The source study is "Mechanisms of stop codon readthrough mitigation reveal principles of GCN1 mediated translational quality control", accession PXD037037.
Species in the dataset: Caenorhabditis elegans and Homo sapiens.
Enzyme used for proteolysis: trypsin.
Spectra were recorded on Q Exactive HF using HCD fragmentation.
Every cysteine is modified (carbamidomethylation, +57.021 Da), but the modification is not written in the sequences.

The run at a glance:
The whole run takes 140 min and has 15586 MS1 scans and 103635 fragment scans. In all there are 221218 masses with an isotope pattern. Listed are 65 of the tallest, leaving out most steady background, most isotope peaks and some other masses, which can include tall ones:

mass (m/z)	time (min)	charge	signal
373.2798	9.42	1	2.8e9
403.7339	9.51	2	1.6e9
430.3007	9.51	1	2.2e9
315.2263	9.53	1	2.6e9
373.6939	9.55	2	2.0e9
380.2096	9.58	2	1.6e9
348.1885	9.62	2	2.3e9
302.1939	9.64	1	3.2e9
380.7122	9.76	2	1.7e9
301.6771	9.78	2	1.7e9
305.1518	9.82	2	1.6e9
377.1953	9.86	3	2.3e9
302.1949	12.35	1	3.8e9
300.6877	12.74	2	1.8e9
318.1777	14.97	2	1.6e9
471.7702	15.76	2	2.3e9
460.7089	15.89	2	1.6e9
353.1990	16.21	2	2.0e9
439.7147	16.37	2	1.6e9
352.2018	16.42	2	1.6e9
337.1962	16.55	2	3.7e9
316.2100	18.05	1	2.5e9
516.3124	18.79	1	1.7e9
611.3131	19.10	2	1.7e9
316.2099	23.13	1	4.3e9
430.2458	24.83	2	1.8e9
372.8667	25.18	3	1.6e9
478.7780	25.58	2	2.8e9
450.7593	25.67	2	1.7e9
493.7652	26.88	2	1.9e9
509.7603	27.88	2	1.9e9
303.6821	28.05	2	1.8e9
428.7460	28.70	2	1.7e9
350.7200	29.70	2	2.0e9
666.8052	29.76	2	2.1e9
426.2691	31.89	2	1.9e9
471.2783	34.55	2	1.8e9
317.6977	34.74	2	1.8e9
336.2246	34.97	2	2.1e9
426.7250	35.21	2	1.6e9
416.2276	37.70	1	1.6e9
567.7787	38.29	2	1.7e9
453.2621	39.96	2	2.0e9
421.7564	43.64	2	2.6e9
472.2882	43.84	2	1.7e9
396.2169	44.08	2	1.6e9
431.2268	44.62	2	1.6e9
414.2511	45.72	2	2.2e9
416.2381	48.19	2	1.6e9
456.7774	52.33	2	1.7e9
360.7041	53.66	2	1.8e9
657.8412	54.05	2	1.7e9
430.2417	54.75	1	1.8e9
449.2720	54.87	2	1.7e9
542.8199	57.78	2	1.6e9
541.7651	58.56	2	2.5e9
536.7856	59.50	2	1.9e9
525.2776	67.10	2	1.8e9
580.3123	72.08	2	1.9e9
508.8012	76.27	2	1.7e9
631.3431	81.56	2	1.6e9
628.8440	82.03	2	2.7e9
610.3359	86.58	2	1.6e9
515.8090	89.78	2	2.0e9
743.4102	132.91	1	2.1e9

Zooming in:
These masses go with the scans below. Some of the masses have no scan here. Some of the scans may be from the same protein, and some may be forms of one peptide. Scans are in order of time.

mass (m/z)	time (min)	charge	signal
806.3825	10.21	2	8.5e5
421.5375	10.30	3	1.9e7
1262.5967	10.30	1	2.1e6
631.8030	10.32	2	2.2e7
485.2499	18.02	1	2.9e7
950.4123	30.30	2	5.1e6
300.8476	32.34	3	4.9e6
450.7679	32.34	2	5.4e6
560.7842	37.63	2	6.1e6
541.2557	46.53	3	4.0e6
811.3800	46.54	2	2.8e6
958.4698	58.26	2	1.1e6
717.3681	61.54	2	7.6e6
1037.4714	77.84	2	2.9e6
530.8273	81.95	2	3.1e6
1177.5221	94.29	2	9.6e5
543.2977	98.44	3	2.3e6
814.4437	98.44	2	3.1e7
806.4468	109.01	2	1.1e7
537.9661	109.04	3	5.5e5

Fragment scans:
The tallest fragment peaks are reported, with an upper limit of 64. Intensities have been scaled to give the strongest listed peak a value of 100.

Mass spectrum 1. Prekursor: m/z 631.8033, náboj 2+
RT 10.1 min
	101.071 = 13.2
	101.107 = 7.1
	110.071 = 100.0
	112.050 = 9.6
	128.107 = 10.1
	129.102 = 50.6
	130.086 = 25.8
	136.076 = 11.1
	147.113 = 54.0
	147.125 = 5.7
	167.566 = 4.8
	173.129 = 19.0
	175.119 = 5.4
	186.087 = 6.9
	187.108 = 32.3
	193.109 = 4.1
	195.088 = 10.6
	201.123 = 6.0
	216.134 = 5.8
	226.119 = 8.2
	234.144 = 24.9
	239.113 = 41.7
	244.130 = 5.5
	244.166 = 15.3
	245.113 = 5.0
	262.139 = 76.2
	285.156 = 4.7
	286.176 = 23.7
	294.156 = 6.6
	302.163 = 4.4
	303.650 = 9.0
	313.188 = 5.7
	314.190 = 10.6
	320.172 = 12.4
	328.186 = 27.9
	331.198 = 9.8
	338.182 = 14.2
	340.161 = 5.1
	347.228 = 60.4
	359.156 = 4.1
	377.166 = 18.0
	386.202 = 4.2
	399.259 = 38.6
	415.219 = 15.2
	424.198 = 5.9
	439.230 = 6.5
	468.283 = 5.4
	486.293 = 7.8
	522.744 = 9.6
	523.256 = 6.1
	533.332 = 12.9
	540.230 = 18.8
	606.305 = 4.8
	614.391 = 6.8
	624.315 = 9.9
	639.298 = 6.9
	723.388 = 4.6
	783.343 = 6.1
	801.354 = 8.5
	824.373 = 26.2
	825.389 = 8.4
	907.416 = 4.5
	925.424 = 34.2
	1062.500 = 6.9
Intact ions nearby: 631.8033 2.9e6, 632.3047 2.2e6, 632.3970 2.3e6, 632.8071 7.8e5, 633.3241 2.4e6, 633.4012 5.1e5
Fragment matches: 101.071 Imm-Q, 101.107 Imm-K, 110.071 Imm-H, 129.102 y1-18, 130.086 y1-17, 136.076 Imm-Y, 147.113 y1, 173.129 a2, 186.087 internal GQ, 201.123 b2, 239.113 internal TH, 244.130 y2-18, 245.113 y2-17, 262.139 y2, 285.156 internal GQV, 303.650 b6-18(2+), 320.172 b3-18, 338.182 b3, 340.161 internal THT, 359.156 y3-18, 377.166 y3, 386.202 internal TGQV, 439.230 b4, 522.744 y9-18(2+), 540.230 y4, 606.305 b6-18, 624.315 b6, 639.298 y5, 824.373 y7, 907.416 y8-18, 925.424 y8
Likeliest peptide: VTHTGQVYDDK
Confidence: confident

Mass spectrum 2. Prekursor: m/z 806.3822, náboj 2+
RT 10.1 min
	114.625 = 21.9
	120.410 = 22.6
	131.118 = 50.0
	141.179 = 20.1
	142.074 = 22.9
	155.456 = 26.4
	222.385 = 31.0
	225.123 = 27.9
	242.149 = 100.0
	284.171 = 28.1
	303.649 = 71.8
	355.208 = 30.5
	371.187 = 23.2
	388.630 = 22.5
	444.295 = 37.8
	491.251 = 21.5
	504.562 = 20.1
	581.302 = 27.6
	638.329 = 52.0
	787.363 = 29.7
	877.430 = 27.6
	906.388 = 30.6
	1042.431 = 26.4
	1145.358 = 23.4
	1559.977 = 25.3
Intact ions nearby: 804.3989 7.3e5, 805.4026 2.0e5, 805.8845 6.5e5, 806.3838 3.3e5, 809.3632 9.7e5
Fragment matches: 225.123 b2-17, 242.149 b2, 284.171 y2, 355.208 y3, 371.187 b3, 581.302 y5, 638.329 y6
Likeliest peptide: LQEAQM[+15.9949]QQGPEAHK via the M+1 peak
Confidence: probable

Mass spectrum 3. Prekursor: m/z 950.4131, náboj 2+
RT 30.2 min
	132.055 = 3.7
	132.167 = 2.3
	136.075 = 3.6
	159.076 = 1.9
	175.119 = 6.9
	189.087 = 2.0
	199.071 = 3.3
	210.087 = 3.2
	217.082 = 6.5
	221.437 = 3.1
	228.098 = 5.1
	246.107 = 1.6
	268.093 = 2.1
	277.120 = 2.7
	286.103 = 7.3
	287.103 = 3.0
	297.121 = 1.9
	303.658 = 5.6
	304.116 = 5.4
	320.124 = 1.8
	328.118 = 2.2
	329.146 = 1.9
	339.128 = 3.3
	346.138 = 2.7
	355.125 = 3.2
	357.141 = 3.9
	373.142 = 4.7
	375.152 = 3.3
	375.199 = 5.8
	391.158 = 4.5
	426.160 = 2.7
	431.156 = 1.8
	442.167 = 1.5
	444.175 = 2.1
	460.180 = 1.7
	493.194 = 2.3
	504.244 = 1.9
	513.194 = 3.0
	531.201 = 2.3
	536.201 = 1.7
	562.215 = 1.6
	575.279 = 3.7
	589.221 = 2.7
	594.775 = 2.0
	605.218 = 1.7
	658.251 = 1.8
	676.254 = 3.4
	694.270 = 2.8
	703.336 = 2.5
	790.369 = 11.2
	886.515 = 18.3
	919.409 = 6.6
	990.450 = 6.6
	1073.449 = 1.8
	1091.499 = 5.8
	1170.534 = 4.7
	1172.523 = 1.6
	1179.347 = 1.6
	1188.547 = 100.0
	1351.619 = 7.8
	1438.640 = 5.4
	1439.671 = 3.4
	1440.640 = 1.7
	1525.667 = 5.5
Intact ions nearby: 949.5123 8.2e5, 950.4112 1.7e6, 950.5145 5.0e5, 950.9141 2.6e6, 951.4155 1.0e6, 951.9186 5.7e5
Fragment matches: 136.075 Imm-Y, 159.076 b2, 175.119 y1, 189.087 internal SE-28, 199.071 internal SE-18, 217.082 internal SE, 228.098 b3-18, 246.107 b3, 286.103 internal SSE-18, 304.116 internal SSE, 329.146 internal QAE, 357.141 b4-18, 375.152 b4, 375.199 y3, 444.175 b5-18, 504.244 y4, 531.201 b6-18, 575.279 y5, 594.775 y11(2+), 694.270 b7-18, 703.336 y6, 790.369 y7, 919.409 y8, 990.450 y9, 1091.499 y10, 1170.534 y11-18, 1188.547 y11, 1351.619 y12, 1438.640 y13, 1525.667 y14
Likeliest peptide: ASSESSYPTAESQAEAER
Confidence: confident

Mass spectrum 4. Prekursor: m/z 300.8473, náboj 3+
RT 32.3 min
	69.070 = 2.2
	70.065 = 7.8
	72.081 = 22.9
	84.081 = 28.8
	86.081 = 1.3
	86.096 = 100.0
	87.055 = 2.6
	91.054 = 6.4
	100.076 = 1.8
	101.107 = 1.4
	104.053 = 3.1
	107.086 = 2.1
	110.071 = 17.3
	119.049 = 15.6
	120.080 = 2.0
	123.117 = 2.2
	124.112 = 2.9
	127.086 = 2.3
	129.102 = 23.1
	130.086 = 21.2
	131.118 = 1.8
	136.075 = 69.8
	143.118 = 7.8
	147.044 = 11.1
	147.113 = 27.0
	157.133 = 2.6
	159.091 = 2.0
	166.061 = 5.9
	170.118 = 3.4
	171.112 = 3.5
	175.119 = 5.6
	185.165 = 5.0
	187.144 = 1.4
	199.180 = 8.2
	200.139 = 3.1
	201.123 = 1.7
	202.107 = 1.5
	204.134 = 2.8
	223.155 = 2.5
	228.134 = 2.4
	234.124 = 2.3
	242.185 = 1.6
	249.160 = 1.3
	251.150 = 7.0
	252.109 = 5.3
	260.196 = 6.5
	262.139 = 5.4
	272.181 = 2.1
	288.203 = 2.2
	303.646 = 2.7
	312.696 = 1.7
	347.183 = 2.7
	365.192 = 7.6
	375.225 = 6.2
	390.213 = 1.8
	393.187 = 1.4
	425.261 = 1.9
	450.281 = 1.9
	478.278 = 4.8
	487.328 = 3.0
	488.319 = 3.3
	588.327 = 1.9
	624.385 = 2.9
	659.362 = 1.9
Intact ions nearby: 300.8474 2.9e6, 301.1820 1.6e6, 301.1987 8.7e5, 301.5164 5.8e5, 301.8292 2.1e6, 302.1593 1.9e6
Fragment matches: 84.081 Imm-K-17, 86.096 Imm-L/I, 87.055 Imm-N, 101.107 Imm-K, 110.071 Imm-H, 129.102 y1-18, 130.086 y1-17, 136.075 Imm-Y, 147.113 y1, 187.144 y3(2+), 200.139 internal NL-28, 223.155 internal IH-28, 228.134 internal NL, 242.185 y2-18, 249.160 a2, 251.150 internal IH, 252.109 internal HN, 260.196 y2, 312.696 y5(2+), 365.192 internal IHN, 478.278 internal IHNL, 487.328 y4, 624.385 y5
Likeliest peptide: YIHNLLK
Confidence: confident

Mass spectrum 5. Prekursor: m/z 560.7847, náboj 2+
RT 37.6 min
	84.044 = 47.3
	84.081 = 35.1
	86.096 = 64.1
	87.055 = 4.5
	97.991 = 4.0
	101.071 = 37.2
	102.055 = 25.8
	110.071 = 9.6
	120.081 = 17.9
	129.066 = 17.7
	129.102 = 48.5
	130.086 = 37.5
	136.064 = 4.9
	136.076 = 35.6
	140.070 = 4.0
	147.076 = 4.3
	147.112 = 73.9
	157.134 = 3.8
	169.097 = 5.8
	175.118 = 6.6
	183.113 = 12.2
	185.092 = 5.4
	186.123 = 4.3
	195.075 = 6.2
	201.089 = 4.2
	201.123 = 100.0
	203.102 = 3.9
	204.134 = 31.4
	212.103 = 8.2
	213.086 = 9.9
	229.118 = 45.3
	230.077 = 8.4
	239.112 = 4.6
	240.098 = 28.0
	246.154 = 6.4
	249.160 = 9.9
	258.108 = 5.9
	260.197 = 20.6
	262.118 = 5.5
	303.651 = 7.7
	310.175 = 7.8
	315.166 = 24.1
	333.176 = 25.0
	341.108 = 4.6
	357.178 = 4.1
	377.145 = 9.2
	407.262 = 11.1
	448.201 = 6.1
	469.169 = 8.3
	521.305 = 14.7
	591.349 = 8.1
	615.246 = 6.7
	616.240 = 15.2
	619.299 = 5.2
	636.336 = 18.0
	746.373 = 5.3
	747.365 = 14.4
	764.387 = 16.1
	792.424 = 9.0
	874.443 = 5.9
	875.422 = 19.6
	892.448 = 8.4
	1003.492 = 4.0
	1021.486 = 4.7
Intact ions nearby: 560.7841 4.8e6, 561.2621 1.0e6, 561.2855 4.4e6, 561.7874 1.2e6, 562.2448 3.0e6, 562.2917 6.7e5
Fragment matches: 84.044 Imm-E-18, 84.081 Imm-K-17, 86.096 Imm-L/I, 87.055 Imm-N, 101.071 Imm-Q, 102.055 Imm-E, 120.081 Imm-F, 129.102 y1-18, 130.086 y1-17, 147.112 y1, 201.123 a2, 229.118 b2, 230.077 internal DN, 240.098 internal EQ-18, 258.108 internal EQ, 260.197 y2, 262.118 internal NF, 357.178 b3, 377.145 internal DNF, 407.262 y3, 521.305 y4, 619.299 y5-17, 636.336 y5, 746.373 y6-18, 747.365 y6-17, 764.387 y6, 874.443 y7-18, 875.422 y7-17, 892.448 y7, 1003.492 y8-18, 1021.486 y8
Likeliest peptide: VEQQDNFLK
Confidence: confident

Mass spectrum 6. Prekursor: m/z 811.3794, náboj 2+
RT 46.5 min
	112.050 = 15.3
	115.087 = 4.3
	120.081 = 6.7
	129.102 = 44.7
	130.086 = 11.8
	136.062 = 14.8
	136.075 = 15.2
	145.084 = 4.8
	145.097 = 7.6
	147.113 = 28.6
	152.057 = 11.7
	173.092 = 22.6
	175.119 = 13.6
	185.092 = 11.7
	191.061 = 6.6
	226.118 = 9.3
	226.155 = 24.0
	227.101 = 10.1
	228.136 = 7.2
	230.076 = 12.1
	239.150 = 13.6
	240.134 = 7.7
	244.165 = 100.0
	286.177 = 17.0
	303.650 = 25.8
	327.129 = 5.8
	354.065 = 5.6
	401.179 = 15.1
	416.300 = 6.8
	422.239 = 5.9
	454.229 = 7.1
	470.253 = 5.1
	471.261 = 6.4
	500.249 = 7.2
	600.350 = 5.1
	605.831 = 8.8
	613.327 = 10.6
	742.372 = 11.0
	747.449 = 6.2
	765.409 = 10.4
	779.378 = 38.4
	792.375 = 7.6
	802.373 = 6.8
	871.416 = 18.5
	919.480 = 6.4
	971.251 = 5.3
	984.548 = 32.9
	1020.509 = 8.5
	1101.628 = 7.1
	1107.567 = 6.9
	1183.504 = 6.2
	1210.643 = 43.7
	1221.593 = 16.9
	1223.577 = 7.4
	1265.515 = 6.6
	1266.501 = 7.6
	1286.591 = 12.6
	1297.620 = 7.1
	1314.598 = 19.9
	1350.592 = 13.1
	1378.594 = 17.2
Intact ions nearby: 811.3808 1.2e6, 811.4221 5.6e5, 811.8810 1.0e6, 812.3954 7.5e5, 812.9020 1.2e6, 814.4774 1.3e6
Fragment matches: 129.102 y1-18, 130.086 y1-17, 147.113 y1, 226.155 y2-18, 244.165 y2, 401.179 b3, 500.249 b4, 613.327 b5, 742.372 b6, 779.378 p-64(2+), 802.373 p-18(2+), 871.416 b7, 1221.593 y10, 1265.515 b10, 1314.598 b11-64, 1378.594 b11
Likeliest peptide: REDVLEECM[+15.9949]SLPK
Confidence: confident

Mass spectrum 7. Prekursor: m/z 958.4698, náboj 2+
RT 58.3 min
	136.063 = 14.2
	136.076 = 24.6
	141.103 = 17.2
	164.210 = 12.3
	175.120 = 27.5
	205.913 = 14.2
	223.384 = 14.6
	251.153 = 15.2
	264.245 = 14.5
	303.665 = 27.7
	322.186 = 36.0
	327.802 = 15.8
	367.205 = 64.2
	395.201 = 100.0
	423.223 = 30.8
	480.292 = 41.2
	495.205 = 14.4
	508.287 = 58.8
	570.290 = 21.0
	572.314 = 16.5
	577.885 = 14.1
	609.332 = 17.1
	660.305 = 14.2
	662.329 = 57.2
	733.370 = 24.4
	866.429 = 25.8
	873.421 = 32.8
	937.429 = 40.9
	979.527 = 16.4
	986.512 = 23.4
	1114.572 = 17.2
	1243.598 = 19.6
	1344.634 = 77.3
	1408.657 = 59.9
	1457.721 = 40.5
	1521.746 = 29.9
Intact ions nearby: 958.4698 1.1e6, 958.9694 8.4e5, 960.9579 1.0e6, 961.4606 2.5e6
Fragment matches: 175.120 y1, 251.153 internal HI, 322.186 y2, 395.201 b4, 480.292 a5, 508.287 b5, 609.332 b6, 662.329 y6, 733.370 y7, 866.429 b8, 873.421 y9-64, 937.429 y9, 979.527 b9, 986.512 y10-64, 1114.572 y11-64, 1408.657 y13, 1521.746 y14
Likeliest peptide: VSAHITEQLGM[+15.9949]APGGEFR
Confidence: confident

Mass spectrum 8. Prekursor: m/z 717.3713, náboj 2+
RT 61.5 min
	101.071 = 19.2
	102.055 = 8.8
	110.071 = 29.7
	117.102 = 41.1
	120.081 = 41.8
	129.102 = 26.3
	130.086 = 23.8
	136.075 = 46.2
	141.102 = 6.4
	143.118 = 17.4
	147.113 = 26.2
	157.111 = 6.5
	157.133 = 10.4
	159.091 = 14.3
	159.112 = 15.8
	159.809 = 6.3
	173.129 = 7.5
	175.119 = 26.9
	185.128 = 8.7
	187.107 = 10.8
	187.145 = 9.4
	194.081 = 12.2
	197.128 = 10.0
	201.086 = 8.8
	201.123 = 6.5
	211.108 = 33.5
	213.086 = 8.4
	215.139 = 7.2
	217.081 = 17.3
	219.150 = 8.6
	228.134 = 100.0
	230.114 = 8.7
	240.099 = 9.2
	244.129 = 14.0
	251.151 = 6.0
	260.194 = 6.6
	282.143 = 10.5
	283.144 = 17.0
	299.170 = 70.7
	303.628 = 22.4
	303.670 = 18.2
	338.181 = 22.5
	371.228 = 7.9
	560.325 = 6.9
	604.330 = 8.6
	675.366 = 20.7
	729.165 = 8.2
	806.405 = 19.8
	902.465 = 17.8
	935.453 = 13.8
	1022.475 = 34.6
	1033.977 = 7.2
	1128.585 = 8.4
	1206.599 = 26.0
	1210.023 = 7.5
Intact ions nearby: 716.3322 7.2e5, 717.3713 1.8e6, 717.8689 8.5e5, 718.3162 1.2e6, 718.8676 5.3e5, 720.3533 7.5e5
Fragment matches: 101.071 Imm-Q, 102.055 Imm-E, 129.102 y1-18, 130.086 y1-17, 147.113 y1, 157.133 internal AL-28, 173.129 internal LS-28, 185.128 internal AL, 201.123 internal LS, 211.108 b2-17, 217.081 internal SE, 228.134 b2, 260.194 y2, 282.143 b3-17, 299.170 b3, 338.181 y6(2+), 371.228 y3-17, 604.330 y5, 675.366 y6, 806.405 y7, 935.453 y8, 1022.475 y9, 1206.599 y11
Likeliest peptide: VQALSEMASEQLK
Confidence: probable

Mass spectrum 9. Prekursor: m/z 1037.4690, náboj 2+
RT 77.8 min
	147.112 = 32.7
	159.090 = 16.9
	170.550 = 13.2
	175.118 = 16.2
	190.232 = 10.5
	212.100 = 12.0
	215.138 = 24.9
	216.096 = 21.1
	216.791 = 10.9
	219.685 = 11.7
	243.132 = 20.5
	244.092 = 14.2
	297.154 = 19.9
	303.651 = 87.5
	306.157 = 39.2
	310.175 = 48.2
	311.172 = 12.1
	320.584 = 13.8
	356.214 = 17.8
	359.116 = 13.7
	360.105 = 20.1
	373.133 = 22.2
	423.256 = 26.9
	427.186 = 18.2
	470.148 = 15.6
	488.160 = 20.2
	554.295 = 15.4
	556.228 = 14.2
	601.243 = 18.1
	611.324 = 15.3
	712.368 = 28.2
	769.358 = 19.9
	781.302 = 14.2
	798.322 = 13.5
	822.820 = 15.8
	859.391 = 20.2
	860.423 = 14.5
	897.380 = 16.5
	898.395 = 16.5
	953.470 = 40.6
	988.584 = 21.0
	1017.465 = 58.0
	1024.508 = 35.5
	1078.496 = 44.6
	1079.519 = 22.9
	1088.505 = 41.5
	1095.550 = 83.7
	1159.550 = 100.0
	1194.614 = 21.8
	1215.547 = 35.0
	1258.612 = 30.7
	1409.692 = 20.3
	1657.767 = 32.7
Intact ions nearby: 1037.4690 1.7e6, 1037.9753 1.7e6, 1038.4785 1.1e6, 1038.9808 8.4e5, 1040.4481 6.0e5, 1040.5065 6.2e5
Fragment matches: 147.112 y1, 216.096 internal NT, 310.175 y2, 360.105 internal EDD, 373.133 b4, 423.256 y3, 470.148 b5-18, 488.160 b5, 554.295 y4, 601.243 b6, 611.324 y5, 712.368 y6, 798.322 b8-18, 859.391 y7, 897.380 b9-18, 953.470 y9-64, 1017.465 y9, 1024.508 y10-64, 1088.505 y10, 1095.550 y11-64, 1159.550 y11, 1194.614 y12-64, 1215.547 b13, 1258.612 y12
Likeliest peptide: GAEDDLNTVAAGTM[+15.9949]TGMLYK
Confidence: probable

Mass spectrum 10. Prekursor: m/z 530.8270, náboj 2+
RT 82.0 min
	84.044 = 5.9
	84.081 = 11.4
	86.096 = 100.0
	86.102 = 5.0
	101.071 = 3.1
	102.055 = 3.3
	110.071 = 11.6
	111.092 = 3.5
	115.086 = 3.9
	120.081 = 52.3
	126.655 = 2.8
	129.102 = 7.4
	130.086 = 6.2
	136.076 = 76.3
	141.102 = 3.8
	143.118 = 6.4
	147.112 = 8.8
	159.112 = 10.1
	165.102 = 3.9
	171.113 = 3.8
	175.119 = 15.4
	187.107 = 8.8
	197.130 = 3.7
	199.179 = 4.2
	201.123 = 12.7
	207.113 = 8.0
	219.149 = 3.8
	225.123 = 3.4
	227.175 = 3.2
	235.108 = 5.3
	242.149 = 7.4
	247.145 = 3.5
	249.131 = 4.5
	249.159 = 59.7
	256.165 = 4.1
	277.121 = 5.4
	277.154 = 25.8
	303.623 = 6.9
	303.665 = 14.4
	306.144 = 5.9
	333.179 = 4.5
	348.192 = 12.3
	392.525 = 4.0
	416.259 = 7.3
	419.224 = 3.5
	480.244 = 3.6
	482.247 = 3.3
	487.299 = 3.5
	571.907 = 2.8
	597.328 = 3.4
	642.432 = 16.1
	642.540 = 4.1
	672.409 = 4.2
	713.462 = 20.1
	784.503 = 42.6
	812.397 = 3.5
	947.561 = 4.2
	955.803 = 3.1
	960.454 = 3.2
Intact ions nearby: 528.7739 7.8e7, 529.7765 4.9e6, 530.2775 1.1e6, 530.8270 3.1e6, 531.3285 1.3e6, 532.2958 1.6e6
Fragment matches: 84.044 Imm-Q-17, 86.096 Imm-L/I, 101.071 Imm-Q, 136.076 Imm-Y, 175.119 y1, 199.179 internal II-28, 207.113 internal YA-28, 227.175 internal II, 235.108 internal YA, 242.149 internal IQ, 249.159 a2, 256.165 internal AAI, 277.154 b2, 306.144 internal YAA, 348.192 b3, 416.259 y3, 419.224 b4, 642.432 y5, 713.462 y6, 784.503 y7, 947.561 y8
Likeliest peptide: LYAAIIQLR
Confidence: confident

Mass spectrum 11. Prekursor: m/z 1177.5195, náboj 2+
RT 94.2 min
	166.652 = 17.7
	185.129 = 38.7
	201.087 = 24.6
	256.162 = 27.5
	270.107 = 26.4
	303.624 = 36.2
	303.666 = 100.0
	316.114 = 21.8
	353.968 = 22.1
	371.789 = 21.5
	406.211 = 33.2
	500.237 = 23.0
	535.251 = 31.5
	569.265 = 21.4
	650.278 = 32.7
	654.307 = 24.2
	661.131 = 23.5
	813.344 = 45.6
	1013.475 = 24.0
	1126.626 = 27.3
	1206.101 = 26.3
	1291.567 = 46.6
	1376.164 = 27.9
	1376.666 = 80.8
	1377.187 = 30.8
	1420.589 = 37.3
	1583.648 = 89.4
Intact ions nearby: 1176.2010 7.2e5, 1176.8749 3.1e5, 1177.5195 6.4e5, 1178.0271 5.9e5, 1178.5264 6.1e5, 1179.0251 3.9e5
Fragment matches: 185.129 b2, 201.087 internal AE, 256.162 b3, 316.114 internal AED, 406.211 y3, 500.237 b5, 535.251 y4, 650.278 y5, 654.307 b7-18, 813.344 y6, 1013.475 y8, 1291.567 y10, 1420.589 y11, 1583.648 y12
Likeliest peptide: ALAEDATVYEYDSIYDEMQK
Confidence: confident

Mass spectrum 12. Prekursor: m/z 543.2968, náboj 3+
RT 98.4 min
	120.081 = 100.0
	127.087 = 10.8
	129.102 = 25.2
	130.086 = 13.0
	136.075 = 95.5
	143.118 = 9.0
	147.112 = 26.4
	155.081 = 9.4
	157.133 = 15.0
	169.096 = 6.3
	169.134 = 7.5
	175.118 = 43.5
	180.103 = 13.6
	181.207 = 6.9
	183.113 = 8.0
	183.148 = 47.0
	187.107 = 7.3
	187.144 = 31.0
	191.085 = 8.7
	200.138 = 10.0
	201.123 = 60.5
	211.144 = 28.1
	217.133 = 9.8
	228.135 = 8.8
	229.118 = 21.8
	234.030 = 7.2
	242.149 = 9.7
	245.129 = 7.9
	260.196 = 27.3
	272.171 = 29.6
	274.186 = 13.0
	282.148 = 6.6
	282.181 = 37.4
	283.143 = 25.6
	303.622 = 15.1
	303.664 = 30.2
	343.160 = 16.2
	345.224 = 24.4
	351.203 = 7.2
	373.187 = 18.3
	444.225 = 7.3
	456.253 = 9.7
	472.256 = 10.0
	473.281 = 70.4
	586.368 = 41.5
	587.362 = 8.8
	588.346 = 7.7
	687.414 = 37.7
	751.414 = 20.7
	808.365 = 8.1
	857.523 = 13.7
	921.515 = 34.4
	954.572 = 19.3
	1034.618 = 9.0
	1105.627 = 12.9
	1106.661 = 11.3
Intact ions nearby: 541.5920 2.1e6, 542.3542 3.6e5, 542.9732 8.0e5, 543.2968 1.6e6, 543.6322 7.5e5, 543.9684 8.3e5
Fragment matches: 175.118 y1, 201.123 a2, 229.118 b2, 274.186 y2, 343.160 b3, 345.224 y3, 473.281 y4, 586.368 y5, 687.414 y6, 857.523 y8, 954.572 y9
Likeliest peptide: DLNLM[+15.9949]APGLTIQAVR
Confidence: confident

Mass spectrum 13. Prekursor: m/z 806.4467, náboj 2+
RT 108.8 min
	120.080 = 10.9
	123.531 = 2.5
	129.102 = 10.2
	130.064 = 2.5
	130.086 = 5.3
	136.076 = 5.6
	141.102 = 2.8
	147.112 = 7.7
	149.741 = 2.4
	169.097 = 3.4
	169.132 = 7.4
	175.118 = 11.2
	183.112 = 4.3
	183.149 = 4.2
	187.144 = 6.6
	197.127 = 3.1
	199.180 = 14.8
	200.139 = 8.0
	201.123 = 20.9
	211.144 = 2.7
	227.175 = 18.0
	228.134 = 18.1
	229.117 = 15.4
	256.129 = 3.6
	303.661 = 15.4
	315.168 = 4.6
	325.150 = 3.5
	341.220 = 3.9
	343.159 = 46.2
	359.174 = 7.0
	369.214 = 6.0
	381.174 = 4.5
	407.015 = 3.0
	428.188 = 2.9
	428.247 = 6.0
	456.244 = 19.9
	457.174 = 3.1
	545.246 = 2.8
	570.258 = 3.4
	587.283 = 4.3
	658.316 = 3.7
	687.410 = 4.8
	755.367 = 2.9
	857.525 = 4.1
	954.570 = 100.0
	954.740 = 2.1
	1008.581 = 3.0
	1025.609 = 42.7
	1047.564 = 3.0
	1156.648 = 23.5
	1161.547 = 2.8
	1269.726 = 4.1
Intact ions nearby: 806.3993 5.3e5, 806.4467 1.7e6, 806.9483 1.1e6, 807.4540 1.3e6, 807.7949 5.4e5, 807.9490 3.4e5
Against scan 12, this peptide measures about 15.99 Da lighter. The peaks in common include that scan's b2, b3, y1, y6, y8 and y9.
Fragment matches: 141.102 internal AP-28, 169.097 internal AP, 175.118 y1, 200.139 internal LN-28, 201.123 a2, 228.134 internal LN, 229.117 b2, 315.168 a3, 325.150 b3-18, 343.159 b3, 359.174 internal NLM, 369.214 internal PGLT, 428.247 a4, 456.244 b4, 570.258 b5-17, 587.283 b5, 658.316 b6, 687.410 y6, 755.367 b7, 857.525 y8, 954.570 y9, 1008.581 y10-17, 1025.609 y10, 1156.648 y11, 1269.726 y12
Likeliest peptide: DLNLMAPGLTIQAVR
Confidence: confident

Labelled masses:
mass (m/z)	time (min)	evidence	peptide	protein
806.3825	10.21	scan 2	LQEAQM[+15.9949]QQGPEAHK via the M+1 peak	GLE1
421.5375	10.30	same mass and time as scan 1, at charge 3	VTHTGQVYDDK	NDUFS6
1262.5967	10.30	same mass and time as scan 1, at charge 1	VTHTGQVYDDK	NDUFS6
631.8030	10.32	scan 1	VTHTGQVYDDK	NDUFS6
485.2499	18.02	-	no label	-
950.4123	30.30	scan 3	ASSESSYPTAESQAEAER	GLE1
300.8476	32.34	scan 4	YIHNLLK	NSRP1
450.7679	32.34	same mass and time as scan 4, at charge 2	YIHNLLK	NSRP1
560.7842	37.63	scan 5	VEQQDNFLK	GLE1
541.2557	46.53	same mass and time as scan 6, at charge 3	REDVLEECM[+15.9949]SLPK	GLE1
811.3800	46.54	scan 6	REDVLEECM[+15.9949]SLPK	GLE1
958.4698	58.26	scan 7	VSAHITEQLGM[+15.9949]APGGEFR	TRABD
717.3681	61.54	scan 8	VQALSEMASEQLK	GLE1
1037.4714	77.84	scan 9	GAEDDLNTVAAGTM[+15.9949]TGMLYK	TIMM23 (or a close relative)
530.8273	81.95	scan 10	LYAAIIQLR	GLE1
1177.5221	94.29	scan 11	ALAEDATVYEYDSIYDEMQK	NSRP1
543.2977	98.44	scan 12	DLNLM[+15.9949]APGLTIQAVR	ERLIN1
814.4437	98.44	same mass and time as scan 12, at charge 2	DLNLM[+15.9949]APGLTIQAVR	ERLIN1
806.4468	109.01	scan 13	DLNLMAPGLTIQAVR	ERLIN1
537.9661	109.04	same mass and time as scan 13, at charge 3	DLNLMAPGLTIQAVR	ERLIN1

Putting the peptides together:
- Scans 2, 3, 5, 6, 8 and 10: 6 peptides of mRNA export factor GLE1 (GLE1, Q53GS7, Homo sapiens). These scans cover residues 32-44, 158-170, 296-313, 348-361, 560-568 and 576-584 of its 698 residues.
- Scans 4 and 11: 2 peptides of Nuclear speckle splicing regulatory protein 1 (NSRP1, Q9H0G5, Homo sapiens). These scans cover residues 65-84 and 103-109 of its 558 residues.